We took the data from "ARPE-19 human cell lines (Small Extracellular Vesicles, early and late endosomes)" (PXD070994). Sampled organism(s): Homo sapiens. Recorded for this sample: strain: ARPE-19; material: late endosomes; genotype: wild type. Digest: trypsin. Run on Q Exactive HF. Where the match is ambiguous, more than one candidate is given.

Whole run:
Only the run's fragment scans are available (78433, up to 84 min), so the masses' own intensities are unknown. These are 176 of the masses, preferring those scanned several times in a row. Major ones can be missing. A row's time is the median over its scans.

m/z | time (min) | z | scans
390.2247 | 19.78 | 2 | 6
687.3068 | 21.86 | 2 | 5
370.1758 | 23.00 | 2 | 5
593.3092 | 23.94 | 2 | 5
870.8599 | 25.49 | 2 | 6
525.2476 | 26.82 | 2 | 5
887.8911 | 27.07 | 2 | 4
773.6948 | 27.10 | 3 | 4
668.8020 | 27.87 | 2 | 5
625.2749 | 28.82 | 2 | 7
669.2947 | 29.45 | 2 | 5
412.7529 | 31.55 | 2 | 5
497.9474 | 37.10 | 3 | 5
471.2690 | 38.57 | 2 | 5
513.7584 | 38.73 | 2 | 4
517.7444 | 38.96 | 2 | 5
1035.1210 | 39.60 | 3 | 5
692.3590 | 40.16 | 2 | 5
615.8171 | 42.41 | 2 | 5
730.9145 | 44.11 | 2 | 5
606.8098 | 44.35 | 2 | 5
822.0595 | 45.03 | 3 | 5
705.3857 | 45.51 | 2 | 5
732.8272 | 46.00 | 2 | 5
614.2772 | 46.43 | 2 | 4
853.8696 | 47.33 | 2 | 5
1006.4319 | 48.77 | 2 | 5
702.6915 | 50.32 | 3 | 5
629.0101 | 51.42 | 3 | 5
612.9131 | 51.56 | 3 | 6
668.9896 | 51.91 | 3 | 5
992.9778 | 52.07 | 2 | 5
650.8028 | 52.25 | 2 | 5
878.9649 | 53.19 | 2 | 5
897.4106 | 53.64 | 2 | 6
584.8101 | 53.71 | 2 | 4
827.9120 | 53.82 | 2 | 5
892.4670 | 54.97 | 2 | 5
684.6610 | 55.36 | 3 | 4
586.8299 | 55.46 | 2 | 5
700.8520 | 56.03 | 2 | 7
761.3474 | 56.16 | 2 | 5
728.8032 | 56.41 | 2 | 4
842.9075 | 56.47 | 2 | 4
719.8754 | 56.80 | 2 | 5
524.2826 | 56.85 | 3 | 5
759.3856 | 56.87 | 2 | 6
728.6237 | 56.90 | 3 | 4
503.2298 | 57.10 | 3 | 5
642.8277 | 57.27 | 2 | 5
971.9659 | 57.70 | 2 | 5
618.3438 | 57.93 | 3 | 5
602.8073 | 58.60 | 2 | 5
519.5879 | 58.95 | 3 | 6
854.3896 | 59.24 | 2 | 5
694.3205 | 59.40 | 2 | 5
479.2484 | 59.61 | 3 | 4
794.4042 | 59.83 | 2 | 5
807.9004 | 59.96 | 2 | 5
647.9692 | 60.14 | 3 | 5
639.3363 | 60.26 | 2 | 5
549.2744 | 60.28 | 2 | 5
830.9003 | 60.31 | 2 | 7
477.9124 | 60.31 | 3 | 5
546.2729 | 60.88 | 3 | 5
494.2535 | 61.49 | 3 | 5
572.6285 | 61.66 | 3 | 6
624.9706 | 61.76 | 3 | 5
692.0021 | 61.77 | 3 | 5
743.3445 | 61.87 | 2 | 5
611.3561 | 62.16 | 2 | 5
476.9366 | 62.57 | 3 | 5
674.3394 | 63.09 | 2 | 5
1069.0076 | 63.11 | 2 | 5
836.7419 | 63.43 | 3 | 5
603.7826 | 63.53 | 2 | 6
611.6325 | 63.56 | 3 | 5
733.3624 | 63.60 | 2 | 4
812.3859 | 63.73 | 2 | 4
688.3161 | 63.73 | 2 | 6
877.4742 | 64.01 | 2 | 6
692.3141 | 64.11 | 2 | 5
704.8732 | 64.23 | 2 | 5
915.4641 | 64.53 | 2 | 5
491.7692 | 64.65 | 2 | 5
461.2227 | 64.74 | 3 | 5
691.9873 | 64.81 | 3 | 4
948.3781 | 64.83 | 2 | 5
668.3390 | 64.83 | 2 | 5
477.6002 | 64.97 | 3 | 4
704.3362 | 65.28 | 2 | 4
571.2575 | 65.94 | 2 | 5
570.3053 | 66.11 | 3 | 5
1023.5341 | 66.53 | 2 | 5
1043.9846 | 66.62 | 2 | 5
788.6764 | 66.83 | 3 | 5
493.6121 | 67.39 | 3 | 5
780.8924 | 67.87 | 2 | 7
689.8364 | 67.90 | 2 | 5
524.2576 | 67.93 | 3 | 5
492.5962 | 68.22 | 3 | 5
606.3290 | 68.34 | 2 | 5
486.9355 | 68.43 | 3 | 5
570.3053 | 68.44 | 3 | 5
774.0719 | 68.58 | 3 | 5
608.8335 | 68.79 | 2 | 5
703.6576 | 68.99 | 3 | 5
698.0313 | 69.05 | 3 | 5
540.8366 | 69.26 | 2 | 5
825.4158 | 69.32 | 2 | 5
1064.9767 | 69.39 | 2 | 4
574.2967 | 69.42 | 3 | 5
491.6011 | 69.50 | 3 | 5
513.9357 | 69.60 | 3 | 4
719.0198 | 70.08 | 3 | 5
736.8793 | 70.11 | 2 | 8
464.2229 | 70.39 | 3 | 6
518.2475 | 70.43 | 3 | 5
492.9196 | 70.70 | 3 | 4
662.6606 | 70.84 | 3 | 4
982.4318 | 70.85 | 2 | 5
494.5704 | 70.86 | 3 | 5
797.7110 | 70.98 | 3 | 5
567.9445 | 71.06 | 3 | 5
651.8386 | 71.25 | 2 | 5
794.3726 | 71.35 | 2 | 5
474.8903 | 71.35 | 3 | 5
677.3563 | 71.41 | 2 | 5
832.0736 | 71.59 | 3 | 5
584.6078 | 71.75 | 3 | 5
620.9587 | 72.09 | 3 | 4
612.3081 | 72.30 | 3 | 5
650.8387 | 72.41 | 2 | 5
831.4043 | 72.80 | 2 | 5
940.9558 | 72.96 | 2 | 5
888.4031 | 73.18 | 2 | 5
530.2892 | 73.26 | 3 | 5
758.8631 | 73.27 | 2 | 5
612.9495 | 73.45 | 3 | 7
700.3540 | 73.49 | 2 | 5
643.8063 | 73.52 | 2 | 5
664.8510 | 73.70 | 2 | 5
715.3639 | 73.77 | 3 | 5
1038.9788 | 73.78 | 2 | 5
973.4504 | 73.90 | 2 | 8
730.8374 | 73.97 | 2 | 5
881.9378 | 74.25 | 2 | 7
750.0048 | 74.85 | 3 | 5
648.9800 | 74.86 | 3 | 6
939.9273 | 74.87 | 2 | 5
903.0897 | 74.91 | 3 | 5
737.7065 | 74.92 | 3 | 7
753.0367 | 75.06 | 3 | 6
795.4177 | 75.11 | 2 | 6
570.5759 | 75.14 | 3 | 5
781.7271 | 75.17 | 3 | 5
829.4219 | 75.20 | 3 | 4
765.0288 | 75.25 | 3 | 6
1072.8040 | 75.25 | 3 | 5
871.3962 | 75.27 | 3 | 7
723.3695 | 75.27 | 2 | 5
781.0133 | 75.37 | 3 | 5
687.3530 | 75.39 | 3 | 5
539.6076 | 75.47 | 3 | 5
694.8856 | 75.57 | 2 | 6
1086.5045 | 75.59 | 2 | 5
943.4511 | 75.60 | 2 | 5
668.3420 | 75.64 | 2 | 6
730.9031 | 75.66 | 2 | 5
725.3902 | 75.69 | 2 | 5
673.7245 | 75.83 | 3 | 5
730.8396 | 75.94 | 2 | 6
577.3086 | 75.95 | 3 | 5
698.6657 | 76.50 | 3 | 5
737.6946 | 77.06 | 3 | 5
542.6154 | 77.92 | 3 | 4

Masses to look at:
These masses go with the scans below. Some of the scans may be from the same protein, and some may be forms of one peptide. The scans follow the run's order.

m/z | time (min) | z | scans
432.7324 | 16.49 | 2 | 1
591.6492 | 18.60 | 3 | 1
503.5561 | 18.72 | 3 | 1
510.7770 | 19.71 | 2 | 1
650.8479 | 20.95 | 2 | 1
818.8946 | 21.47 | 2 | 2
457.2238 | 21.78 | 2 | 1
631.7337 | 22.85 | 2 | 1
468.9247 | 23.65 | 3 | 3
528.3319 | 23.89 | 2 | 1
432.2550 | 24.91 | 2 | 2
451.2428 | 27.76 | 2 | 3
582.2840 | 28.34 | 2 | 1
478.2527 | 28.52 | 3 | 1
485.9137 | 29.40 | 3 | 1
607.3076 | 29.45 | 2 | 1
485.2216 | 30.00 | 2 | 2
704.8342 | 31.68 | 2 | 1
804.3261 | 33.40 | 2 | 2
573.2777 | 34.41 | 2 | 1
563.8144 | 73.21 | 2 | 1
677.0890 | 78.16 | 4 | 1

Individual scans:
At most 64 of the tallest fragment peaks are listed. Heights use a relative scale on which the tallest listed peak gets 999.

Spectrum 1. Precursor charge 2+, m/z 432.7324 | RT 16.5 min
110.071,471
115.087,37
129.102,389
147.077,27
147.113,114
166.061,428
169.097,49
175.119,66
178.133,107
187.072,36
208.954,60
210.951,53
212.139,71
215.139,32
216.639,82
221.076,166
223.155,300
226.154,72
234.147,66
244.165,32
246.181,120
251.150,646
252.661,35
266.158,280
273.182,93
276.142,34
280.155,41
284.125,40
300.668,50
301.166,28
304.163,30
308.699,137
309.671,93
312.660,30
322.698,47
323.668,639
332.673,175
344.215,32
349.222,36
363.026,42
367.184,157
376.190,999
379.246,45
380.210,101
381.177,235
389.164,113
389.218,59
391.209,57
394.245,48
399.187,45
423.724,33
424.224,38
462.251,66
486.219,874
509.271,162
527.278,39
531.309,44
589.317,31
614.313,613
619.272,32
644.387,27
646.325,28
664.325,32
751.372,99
Best hit: LHKPPADS
Match confidence: 98%
Not ruled out: none found
Protein: Monocarboxylate transporter 4 (SLC16A3, O15427)
Fragment annotation:
110.07: imm H
169.10: internal-PA
187.07: internal-AD
221.08: y2
223.16: a2
226.15: internal-KP
251.15: b2
284.13: internal-PAD
322.70: b6++
367.18: y7-H2O++
376.19: y7++
379.25: b3
380.21: b7++
381.18: internal-PPAD
389.16: y4
394.25: internal-KPPA
423.72: precursor-H2O++
486.22: y5
614.31: y6
644.39: b6
751.37: y7

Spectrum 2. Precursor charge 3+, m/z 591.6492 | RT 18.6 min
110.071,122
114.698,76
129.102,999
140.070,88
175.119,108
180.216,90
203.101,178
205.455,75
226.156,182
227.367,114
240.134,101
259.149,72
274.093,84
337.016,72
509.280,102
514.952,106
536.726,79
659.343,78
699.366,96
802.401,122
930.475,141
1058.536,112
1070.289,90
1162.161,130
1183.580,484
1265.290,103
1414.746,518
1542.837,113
Best hit: TEKPKMKQEEQLQR
Match confidence: 90%
Not ruled out: none found
Protein: Galactosylgalactosylxylosylprotein 3-beta-glucuronosyltransferase 3 (B3GAT3, O94766)
Fragment annotation:
175.12: y1
203.10: a2
514.95: y12+++
659.34: y10++
699.37: y11-NH3++
802.40: y6
930.48: y7
1414.75: y11
1542.84: y12

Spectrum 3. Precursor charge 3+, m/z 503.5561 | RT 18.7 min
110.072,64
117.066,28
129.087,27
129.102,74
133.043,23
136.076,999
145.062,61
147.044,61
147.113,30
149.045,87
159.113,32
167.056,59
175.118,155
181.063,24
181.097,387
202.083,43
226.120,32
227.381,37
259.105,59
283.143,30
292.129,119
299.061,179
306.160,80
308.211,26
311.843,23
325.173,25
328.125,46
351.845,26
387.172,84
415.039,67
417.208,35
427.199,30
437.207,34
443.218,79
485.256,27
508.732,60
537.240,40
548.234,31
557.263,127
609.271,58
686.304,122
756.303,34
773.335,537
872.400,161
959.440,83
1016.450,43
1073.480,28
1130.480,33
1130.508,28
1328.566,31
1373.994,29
Best hit: YQSGGGSVSENHMR
Match confidence: 99%
Not ruled out: none found
Protein: Cytochrome P450 20A1 (CYP20A1, Q6UW02)
Fragment annotation:
110.07: imm H
117.07: internal-SG-CO
136.08: imm Y
145.06: internal-SG
175.12: y1
202.08: internal-SGG
259.11: internal-SGGG
292.13: b2
306.16: y2
387.17: y6++
443.22: y3
508.73: y9++
537.24: y10++
557.26: y4
609.27: y12++
686.30: y5
756.30: y6-NH3
773.34: y6
872.40: y7
959.44: y8
1016.45: y9
1073.48: y10
1130.51: y11
1328.57: y13-NH3

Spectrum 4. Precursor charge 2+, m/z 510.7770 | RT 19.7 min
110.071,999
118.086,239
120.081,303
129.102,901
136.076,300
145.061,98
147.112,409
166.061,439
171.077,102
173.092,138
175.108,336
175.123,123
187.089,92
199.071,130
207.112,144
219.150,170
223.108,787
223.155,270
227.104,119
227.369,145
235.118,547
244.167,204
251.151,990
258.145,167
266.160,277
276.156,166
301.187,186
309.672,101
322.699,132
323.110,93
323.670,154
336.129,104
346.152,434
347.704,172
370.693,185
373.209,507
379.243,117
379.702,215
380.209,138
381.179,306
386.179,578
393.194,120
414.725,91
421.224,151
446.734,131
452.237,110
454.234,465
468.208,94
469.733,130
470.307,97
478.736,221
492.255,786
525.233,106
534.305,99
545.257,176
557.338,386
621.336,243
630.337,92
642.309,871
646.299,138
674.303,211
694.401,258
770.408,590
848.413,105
Compared with scan 1, this peptide measures about 156.09 Da heavier. Shared peaks include that scan's b2, b3, b6++ and b7++. Moved by the same mass, divided by the ion's charge: that scan's y4 to 545.26 (y6 here), y5 to 642.31 (y7 here), y6 to 770.41 (y8 here), y7++ to 454.23 (y9++ here).
Best hit: LHKPPADSGV
Match confidence: 99%
Not ruled out: none found
Protein: Monocarboxylate transporter 4 (SLC16A3, O15427)
Fragment annotation:
110.07: imm H
118.09: y1
175.11: y2
223.16: a2
251.15: b2
322.70: b6++
379.24: b3
380.21: b7++
381.18: internal-PPAD
414.73: b8-H2O++
452.24: b9++
454.23: y9++
468.21: internal-PPADS
525.23: internal-PPADSG
545.26: y6
642.31: y7
770.41: y8

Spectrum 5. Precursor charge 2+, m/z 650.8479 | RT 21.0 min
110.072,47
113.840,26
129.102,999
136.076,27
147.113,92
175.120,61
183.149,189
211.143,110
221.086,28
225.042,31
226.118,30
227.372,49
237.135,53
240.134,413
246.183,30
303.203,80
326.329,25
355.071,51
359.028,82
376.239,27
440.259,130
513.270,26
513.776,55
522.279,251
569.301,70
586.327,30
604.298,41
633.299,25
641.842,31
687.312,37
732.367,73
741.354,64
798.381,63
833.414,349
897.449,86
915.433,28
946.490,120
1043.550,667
Best hit: EKPLTYEHGVK
Match confidence: 99%
Not ruled out: none found
Protein: Rho-related GTP-binding protein RhoJ (RHOJ, Q9H4E5)
Fragment annotation:
110.07: imm H
129.10: y1-H2O
136.08: imm Y
147.11: y1
183.15: internal-PL-CO
211.14: internal-PL
240.13: b2-H2O
246.18: y2
303.20: y3
440.26: y4
513.27: y9-H2O++
522.28: y9++
569.30: y5
586.33: y10++
604.30: internal-PLTYE
641.84: precursor-H2O++
732.37: y6
741.35: internal-PLTYEH
833.41: y7
946.49: y8
1043.55: y9

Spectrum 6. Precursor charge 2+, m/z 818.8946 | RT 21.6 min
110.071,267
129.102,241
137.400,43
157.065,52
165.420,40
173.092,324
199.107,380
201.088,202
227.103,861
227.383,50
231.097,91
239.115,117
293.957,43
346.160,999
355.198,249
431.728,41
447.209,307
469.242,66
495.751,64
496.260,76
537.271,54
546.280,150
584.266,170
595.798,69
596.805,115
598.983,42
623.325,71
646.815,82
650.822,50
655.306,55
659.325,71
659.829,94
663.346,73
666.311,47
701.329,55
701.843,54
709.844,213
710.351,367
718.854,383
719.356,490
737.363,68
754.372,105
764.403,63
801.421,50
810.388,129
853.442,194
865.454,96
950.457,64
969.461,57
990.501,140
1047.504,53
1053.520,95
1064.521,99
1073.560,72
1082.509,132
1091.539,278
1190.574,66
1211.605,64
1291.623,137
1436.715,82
Best hit: AEPEKNGEVVHTPET
Match confidence: 80%
Not ruled out: none found
Protein: Monocarboxylate transporter 4 (SLC16A3, O15427), if the peptide is right
Fragment annotation:
110.07: imm H
173.09: a2
199.11: internal-TP
201.09: b2
227.10: internal-EP
231.10: y2-H2O
239.12: internal-HT
346.16: y3
355.20: internal-PEK
447.21: y4
469.24: internal-PEKN
537.27: b5-H2O
584.27: y5
595.80: b11++
596.81: y11-H2O++
655.31: internal-PEKNGE
709.84: y13-H2O++
710.35: y13-NH3++
718.85: y13++
719.36: y13++ iso1
764.40: y7-H2O
810.39: precursor-NH3++
950.46: y9-H2O
1053.52: b10
1082.51: y10
1190.57: b11
1291.62: b12
1436.72: y13

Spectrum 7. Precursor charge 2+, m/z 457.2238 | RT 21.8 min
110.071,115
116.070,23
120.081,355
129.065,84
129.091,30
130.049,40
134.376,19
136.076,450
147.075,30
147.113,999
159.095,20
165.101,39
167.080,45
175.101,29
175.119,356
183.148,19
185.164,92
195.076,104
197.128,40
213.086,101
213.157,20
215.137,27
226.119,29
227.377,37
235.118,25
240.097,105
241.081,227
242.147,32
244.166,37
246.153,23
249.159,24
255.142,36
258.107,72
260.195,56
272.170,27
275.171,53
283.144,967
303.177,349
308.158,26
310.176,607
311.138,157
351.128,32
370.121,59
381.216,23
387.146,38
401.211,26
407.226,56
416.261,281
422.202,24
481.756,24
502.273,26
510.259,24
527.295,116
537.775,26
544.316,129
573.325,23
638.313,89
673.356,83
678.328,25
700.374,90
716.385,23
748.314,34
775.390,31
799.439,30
Best hit: (-17.03)-QEEQLQR
Match confidence: 98%
Not ruled out: none found
Protein: Galactosylgalactosylxylosylprotein 3-beta-glucuronosyltransferase 3 (B3GAT3, O94766)
Fragment annotation:
175.12: y1
213.09: a2
241.08: b2
303.18: y2
370.12: b3
416.26: y3
527.30: y4-NH3
544.32: y4
673.36: y5

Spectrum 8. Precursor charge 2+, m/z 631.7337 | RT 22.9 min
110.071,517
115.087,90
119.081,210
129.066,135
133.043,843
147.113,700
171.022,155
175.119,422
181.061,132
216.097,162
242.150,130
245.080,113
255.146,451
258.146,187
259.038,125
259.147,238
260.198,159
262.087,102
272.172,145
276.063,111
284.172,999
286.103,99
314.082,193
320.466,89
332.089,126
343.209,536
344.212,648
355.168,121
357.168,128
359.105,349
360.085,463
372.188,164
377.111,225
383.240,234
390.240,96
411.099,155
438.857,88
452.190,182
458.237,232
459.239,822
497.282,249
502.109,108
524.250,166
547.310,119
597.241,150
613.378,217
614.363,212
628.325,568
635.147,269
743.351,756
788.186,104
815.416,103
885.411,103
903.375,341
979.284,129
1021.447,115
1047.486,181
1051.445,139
Best hit: C(+39.99)DTC(+57.02)DMNVHK
Match confidence: 75%
Not ruled out: none found
Protein: Protein kinase C alpha type (PRKCA, P17252), if the peptide is right
Fragment annotation:
110.07: imm H
133.04: imm C(cam)
147.11: y1
259.04: b2
284.17: y2
332.09: a3
359.11: internal-DTC(+57.02)-H2O
360.09: b3
377.11: internal-DTC(+57.02)
383.24: y3
452.19: y7++
497.28: y4
502.11: b4-H2O
628.33: y5
635.15: b5
743.35: y6
903.38: y7
979.28: b8

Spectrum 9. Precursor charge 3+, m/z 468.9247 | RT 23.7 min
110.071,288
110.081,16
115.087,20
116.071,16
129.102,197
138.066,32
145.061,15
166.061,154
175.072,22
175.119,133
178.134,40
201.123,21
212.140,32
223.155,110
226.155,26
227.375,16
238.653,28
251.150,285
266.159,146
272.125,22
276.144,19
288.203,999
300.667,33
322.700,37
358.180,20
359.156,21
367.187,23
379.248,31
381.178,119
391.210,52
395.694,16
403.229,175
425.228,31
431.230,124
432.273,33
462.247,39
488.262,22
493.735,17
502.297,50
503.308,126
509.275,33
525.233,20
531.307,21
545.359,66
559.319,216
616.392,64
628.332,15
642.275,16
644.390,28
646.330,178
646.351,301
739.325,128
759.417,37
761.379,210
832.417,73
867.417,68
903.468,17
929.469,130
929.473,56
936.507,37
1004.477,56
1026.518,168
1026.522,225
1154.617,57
Relative to scan 4, the neutral mass is about 384.21 Da heavier. Shared peaks include scan 4's b2, b3 and b6++. Moved by the same mass: that scan's y1 to 502.30 (y4 here), y2 to 559.32 (y5 here), y6 to 929.47 (y9 here), y7 to 1026.52 (y10 here), y8 to 1154.62 (y11 here).
Best hit: LHKPPADSGVDLR
Match confidence: 99%
Not ruled out: none found
Protein: Monocarboxylate transporter 4 (SLC16A3, O15427)
Fragment annotation:
110.07: imm H
145.06: internal-SG
175.12: y1
223.16: a2
226.16: internal-KP
238.65: b4++
251.15: b2
266.16: internal-HK
272.13: internal-GVD
288.20: y2
322.70: b6++
359.16: internal-DSGV
379.25: b3
381.18: internal-PPAD
403.23: y3
431.23: y12+++
502.30: y4
525.23: internal-PPADSG
559.32: y5
616.39: a6
644.39: b6
646.35: y6
759.42: b7
761.38: y7
832.42: y8
903.47: b9
929.47: y9
1026.52: y10
1154.62: y11

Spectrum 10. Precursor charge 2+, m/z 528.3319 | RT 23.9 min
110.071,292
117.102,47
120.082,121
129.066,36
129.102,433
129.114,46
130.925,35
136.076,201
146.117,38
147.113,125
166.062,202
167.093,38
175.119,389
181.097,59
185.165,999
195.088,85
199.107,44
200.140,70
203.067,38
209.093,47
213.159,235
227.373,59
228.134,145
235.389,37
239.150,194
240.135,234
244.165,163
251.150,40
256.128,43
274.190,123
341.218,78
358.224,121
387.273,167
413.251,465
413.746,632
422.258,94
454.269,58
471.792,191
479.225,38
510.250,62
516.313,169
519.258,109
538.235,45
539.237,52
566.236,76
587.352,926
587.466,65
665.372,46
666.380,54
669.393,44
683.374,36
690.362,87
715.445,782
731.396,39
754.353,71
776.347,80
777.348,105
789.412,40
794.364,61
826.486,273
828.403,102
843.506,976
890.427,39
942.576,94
Best hit: LVQKAELVR
Match confidence: 99%
Not ruled out: none found
Protein: Galactosylgalactosylxylosylprotein 3-beta-glucuronosyltransferase 3 (B3GAT3, O94766)
Fragment annotation:
129.11: imm R
175.12: y1
185.17: a2
200.14: internal-KA
213.16: b2
228.13: internal-VQ
274.19: y2
341.22: b3
358.22: y6++
387.27: y3
413.25: y7-H2O++
413.75: y7-NH3++
422.26: y7++
471.79: y8++
516.31: y4
587.35: y5
669.39: b6
715.45: y6
826.49: y7-NH3
843.51: y7
942.58: y8

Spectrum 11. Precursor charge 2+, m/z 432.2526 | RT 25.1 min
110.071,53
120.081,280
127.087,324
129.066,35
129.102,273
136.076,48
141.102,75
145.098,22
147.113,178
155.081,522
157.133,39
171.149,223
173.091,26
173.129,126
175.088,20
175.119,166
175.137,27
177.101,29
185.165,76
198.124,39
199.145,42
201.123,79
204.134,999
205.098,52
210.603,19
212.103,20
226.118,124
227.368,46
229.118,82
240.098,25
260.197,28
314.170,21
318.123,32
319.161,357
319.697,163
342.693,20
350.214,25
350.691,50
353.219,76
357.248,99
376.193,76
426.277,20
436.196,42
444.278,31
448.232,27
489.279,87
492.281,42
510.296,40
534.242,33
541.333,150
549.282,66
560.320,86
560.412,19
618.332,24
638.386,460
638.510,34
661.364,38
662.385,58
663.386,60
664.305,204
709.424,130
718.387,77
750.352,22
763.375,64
Best hit: GPAPPSPLK
Match confidence: 99%
Not ruled out: none found
Protein: Solute carrier family 41 member 1 (SLC41A1, Q8IVJ1)
Fragment annotation:
127.09: a2
129.10: y1-H2O
147.11: y1
155.08: b2
198.12: a3
226.12: b3
260.20: y2
319.70: y6++
357.25: y3
444.28: y4
492.28: internal-PPSPL
541.33: y5
638.39: y6
709.42: y7

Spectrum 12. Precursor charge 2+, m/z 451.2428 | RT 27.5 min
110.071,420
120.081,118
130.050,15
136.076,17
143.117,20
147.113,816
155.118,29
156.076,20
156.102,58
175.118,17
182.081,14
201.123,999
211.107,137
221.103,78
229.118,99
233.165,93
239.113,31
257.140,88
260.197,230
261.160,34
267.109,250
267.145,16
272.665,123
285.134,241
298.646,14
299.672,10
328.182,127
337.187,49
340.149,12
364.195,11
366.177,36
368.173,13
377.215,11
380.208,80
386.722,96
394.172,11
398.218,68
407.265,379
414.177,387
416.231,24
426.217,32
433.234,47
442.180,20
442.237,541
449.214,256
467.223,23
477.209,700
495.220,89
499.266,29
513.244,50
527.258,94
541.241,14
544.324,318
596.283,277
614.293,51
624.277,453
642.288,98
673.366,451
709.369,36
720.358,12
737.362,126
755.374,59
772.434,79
Best hit: EVEHFLK
Match confidence: 99%
Not ruled out: none found
Protein: Monocarboxylate transporter 4 (SLC16A3, O15427) (or a close relative)
Fragment annotation:
110.07: imm H
120.08: imm F
147.11: y1
201.12: a2
211.11: b2-H2O
229.12: b2
233.17: internal-FL-CO
239.11: internal-EH-CO
257.14: internal-HF-CO
260.20: y2
261.16: internal-FL
267.11: internal-EH
272.67: y4++
285.13: internal-HF
328.18: y5-H2O++
337.19: y5++
340.15: b3-H2O
366.18: internal-VEH
386.72: y6++
398.22: internal-HFL
407.27: y3
414.18: internal-EHF
442.24: precursor-H2O++
467.22: a4
477.21: b4-H2O
495.22: b4
513.24: internal-VEHF
527.26: internal-EHFL
544.32: y4
614.29: a5
624.28: b5-H2O
642.29: b5
673.37: y5
737.36: b6-H2O
755.37: b6
772.43: y6

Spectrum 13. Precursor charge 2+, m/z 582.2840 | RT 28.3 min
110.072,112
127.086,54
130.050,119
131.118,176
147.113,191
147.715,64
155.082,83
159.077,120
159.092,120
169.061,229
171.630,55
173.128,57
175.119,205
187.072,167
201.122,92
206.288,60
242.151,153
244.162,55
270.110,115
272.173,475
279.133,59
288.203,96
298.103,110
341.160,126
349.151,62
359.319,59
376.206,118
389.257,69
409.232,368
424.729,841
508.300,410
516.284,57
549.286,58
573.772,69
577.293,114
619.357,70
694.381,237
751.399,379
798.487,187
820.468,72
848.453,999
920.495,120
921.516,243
Best hit: EGEPGWVHPR
Match confidence: 99%
Not ruled out: none found
Protein: Galactosylgalactosylxylosylprotein 3-beta-glucuronosyltransferase 3 (B3GAT3, O94766)
Fragment annotation:
110.07: imm H
127.09: internal-PG-CO
155.08: internal-PG
159.08: a2
159.09: imm W
169.06: b2-H2O
175.12: y1
187.07: b2
272.17: y2
298.10: b3-H2O
341.16: internal-PGW
376.21: y6++
409.23: y3
424.73: y7++
508.30: y4
573.77: precursor-NH3++
577.29: internal-PGWVH
694.38: y5
751.40: y6
848.45: y7

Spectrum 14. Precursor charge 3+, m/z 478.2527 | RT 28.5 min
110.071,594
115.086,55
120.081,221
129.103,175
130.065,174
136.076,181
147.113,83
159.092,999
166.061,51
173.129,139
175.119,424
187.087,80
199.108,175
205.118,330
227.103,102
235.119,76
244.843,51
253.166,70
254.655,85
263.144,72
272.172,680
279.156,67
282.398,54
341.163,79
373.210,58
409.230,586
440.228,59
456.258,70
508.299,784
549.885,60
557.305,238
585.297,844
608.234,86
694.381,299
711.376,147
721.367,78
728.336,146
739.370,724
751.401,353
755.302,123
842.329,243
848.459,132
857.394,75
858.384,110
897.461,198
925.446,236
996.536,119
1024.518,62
Against scan 13, this peptide measures about 269.18 Da heavier. The peaks in common include that scan's y1, y2, y3, y4, y5, y6 and y7. Shifted by that mass: that scan's b2 to 456.26 (b4 here).
Best hit: LREGEPGWVHPR
Match confidence: 99%
Not ruled out: none found
Protein: Galactosylgalactosylxylosylprotein 3-beta-glucuronosyltransferase 3 (B3GAT3, O94766)
Fragment annotation:
110.07: imm H
159.09: imm W
175.12: y1
199.11: internal-EP-CO
205.12: y3++
227.10: internal-EP
235.12: internal-HP
253.17: b2-NH3
254.66: y4++
272.17: y2
341.16: internal-PGW
409.23: y3
440.23: internal-PGWV
456.26: b4
508.30: y4
557.31: a5
585.30: b5
694.38: y5
711.38: a7
721.37: b7-H2O
739.37: b7
751.40: y6
848.46: y7
897.46: a8
925.45: b8
1024.52: b9

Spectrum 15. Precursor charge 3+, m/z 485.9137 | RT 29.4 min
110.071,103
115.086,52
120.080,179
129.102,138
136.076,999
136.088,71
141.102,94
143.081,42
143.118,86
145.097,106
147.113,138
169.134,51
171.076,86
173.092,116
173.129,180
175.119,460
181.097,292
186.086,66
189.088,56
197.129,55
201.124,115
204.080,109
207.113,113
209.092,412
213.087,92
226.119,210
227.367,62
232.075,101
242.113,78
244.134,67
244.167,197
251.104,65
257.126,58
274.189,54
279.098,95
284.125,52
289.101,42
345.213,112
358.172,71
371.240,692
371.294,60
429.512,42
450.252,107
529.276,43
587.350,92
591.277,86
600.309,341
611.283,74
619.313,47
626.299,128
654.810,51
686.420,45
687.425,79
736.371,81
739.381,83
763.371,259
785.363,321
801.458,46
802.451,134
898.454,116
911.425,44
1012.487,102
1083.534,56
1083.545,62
Best hit: LSTAANIGHMDTPK
Match confidence: 99%
Not ruled out: none found
Protein: Solute carrier family 41 member 1 (SLC41A1, Q8IVJ1)
Fragment annotation:
110.07: imm H
129.10: y1-H2O
147.11: y1
173.13: a2
201.12: b2
244.17: y2
345.21: y3
591.28: y5
619.31: y12-H2O++
785.36: y7
898.45: y8
1012.49: y9
1083.53: y10

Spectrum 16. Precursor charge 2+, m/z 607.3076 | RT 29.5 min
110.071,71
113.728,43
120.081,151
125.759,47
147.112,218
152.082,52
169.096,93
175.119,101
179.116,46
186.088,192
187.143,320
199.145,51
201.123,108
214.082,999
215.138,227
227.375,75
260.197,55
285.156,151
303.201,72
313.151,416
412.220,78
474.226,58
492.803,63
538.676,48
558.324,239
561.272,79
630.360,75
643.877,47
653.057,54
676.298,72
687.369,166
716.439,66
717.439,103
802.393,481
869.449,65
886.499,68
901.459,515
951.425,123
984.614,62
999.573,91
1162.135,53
Best hit: (+27.99)-GGAVVDEGPTGVK
Match confidence: 85%
Not ruled out: none found
Protein: Monocarboxylate transporter 4 (SLC16A3, O15427)
Fragment annotation:
147.11: y1
186.09: a3
199.15: internal-VV
214.08: b3
285.16: a4
303.20: y3
313.15: b4
412.22: b5
558.32: y6
687.37: y7
802.39: y8
901.46: y9

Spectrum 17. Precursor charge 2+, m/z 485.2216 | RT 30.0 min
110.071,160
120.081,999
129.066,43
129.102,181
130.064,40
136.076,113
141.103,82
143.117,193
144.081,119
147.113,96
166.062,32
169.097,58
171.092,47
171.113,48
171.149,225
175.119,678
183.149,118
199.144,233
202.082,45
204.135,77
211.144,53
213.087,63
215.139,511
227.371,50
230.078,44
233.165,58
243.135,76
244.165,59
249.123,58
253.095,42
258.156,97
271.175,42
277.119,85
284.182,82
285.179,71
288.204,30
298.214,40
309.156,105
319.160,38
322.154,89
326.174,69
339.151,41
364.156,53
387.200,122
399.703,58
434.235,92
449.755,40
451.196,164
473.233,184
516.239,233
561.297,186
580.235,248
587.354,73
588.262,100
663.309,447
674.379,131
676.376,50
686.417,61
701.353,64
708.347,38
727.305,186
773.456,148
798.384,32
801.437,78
Best hit: ELFEEM(+15.99)R
Match confidence: 98%
Not ruled out: none found
Protein: Galactosylgalactosylxylosylprotein 3-beta-glucuronosyltransferase 3 (B3GAT3, O94766) (or a close relative)
Fragment annotation:
120.08: imm F
175.12: y1
215.14: a2
243.14: b2
258.16: y2-CH4SO
322.15: y2
364.16: y5++
387.20: y3-CH4SO
451.20: y3
516.24: y4-CH4SO
580.24: y4
663.31: y5-CH4SO
727.31: y5

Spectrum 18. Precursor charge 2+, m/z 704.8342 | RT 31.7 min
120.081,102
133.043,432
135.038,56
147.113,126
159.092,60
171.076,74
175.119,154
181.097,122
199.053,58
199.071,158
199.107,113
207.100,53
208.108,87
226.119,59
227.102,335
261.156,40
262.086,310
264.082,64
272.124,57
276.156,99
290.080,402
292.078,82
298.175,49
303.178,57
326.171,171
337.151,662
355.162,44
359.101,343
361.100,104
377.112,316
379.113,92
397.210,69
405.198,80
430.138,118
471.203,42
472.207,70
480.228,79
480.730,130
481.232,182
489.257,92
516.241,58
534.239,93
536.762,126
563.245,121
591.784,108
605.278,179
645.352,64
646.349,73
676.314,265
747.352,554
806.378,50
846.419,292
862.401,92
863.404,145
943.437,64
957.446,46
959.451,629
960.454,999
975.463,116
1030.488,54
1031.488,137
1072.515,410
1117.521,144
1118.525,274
Best hit: no confident match

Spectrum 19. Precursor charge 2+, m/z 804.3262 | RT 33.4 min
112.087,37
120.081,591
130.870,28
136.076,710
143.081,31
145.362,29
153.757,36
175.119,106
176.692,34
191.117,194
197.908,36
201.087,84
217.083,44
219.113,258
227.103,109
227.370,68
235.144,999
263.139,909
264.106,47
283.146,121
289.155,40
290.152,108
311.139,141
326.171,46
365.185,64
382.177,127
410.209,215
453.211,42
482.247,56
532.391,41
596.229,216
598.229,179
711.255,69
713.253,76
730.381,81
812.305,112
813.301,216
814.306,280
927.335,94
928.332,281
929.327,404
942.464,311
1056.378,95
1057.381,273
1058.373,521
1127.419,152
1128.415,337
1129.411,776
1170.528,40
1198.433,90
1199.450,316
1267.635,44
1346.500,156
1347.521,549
Best hit: VYFAAEDTDC(+57.02)C(+57.02)TR
Match confidence: 99%
Not ruled out: none found
Protein: Phospholipid scramblase 1 (PLSCR1, O15162)
Fragment annotation:
112.09: imm R-NH3
120.08: imm F
136.08: imm Y
175.12: y1
235.14: a2
263.14: b2
290.15: internal-FAA
382.18: internal-YFA
410.21: b3
453.21: internal-YFAA
596.23: y4
711.26: y5
812.31: y6
927.34: y7
1056.38: y8
1127.42: y9
1198.43: y10

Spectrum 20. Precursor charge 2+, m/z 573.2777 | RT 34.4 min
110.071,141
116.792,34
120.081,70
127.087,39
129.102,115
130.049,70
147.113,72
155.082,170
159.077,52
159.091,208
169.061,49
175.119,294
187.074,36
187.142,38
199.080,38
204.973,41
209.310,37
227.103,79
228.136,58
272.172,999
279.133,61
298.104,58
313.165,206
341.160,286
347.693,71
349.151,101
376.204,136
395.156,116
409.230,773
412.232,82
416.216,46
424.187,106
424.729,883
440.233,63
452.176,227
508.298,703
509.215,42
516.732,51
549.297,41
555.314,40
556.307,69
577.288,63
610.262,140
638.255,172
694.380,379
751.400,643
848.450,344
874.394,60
Compared with scan 13, the neutral mass is about 18.01 Da lighter. Recurring here: scan 13's y2, y3, y4, y5, y6, y6++, y7 and y7++.
Best hit: EGE(-18.01)PGWVHPR
Match confidence: 75%
Not ruled out: E(-18.01)GEPGWVHPR (prob. 15%)
Protein: Galactosylgalactosylxylosylprotein 3-beta-glucuronosyltransferase 3 (B3GAT3, O94766)
Fragment annotation for the first candidate:
110.07: imm H
127.09: internal-PG-CO
155.08: internal-PG
159.08: a2
159.09: imm W
169.06: b2-H2O
175.12: y1
187.07: b2
272.17: y2
298.10: b3
341.16: internal-PGW
347.69: y5++
376.20: y6++
395.16: b4
409.23: y3
416.22: y7-NH3++
424.73: y7++
452.18: b5
508.30: y4
577.29: internal-PGWVH
610.26: a6
638.26: b6
694.38: y5
751.40: y6
848.45: y7
874.39: b8

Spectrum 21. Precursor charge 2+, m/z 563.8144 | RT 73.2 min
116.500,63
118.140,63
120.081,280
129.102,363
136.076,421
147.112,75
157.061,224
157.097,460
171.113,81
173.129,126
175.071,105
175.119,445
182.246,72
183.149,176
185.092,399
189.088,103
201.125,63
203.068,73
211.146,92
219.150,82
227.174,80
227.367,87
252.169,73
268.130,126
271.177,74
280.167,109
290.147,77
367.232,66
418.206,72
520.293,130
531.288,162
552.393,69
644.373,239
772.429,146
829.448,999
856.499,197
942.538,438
Best hit: SPLGQLLQDR
Match confidence: 99%
Not ruled out: none found
Protein: Monocarboxylate transporter 4 (SLC16A3, O15427)
Fragment annotation:
157.10: a2
171.11: internal-LG
175.12: y1
183.15: internal-PL-CO
185.09: b2
211.15: internal-PL
227.17: internal-LL
280.17: b3-H2O
290.15: y2
418.21: y3
520.29: y9++
531.29: y4
644.37: y5
772.43: y6
829.45: y7
942.54: y8

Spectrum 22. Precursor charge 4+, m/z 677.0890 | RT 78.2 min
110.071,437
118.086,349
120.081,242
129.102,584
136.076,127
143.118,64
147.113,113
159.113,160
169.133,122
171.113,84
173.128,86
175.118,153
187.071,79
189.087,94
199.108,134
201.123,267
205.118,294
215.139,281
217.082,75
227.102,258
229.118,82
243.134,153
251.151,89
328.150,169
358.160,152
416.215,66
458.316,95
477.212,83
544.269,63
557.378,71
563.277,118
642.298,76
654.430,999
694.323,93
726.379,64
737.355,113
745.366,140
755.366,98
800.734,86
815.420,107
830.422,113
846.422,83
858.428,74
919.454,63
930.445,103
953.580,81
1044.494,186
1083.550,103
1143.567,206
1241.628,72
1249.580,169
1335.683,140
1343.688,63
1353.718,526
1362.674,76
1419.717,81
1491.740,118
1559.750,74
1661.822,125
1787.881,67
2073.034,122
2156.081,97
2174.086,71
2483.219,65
Relative to scan 12, this peptide measures about 1803.86 Da heavier. Recurring here: scan 12's b2, b5 and b6.
Best hit: EVEHFLKAEPEKNGEVVHTPETSV
Match confidence: 90%
Not ruled out: none found
Protein: Monocarboxylate transporter 4 (SLC16A3, O15427)
Fragment annotation:
110.07: imm H
118.09: y1
120.08: imm F
201.12: a2
205.12: y2
229.12: b2
328.15: internal-TPE
358.16: b3
477.21: b4-H2O
642.30: b5
737.36: b6-H2O
755.37: b6
800.73: b21+++
1083.55: b9
1419.72: b12-H2O
2073.03: b18
2156.08: b19-H2O
2174.09: b19
2483.22: b22-H2O

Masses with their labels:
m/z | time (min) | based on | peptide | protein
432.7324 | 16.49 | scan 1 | LHKPPADS | SLC16A3
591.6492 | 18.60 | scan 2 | TEKPKMKQEEQLQR | B3GAT3
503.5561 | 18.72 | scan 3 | YQSGGGSVSENHMR | CYP20A1
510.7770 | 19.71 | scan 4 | LHKPPADSGV | SLC16A3
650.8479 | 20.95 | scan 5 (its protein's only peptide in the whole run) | EKPLTYEHGVK | RHOJ (rests on one peptide)
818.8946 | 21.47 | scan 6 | AEPEKNGEVVHTPET (uncertain) | SLC16A3, if the peptide is right
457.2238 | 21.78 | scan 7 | (-17.03)-QEEQLQR | B3GAT3
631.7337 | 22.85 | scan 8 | C(+39.99)DTC(+57.02)DMNVHK (uncertain) | PRKCA, if the peptide is right
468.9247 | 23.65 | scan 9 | LHKPPADSGVDLR | SLC16A3
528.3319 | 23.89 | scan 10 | LVQKAELVR | B3GAT3
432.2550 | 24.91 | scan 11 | GPAPPSPLK | SLC41A1
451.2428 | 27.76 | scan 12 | EVEHFLK | SLC16A3 (or a close relative)
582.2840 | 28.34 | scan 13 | EGEPGWVHPR | B3GAT3
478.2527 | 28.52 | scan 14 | LREGEPGWVHPR | B3GAT3
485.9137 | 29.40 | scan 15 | LSTAANIGHMDTPK | SLC41A1
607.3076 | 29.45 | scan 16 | (+27.99)-GGAVVDEGPTGVK | SLC16A3
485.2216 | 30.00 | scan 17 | ELFEEM(+15.99)R | B3GAT3 (or a close relative)
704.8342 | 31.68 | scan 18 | unknown | -
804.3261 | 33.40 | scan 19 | VYFAAEDTDC(+57.02)C(+57.02)TR | PLSCR1
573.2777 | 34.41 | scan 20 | EGE(-18.01)PGWVHPR (site uncertain) | B3GAT3
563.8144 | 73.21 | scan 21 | SPLGQLLQDR | SLC16A3
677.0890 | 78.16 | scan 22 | EVEHFLKAEPEKNGEVVHTPETSV | SLC16A3

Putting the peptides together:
- Scans 1, 4, 9, 12, 16, 21 and 22: 7 peptides of Monocarboxylate transporter 4 (SLC16A3, O15427). These scans cover residues 2-14, 164-173 and 429-465 of its 465 residues. 1 of the peptides could also come from a close relative. Scan 6 may belong here too.
- Scans 2, 7, 10, 13, 14, 17 and 20: 6 peptides of Galactosylgalactosylxylosylprotein 3-beta-glucuronosyltransferase 3 (B3GAT3, O94766). These scans cover residues 87-95, 145-156, 202-208 and 311-324 of its 335 residues. 1 of the peptides could also come from a close relative.
- Scans 11 and 15: 2 peptides of Solute carrier family 41 member 1 (SLC41A1, Q8IVJ1). These scans cover residues 84-92 and 157-170 of its 513 residues.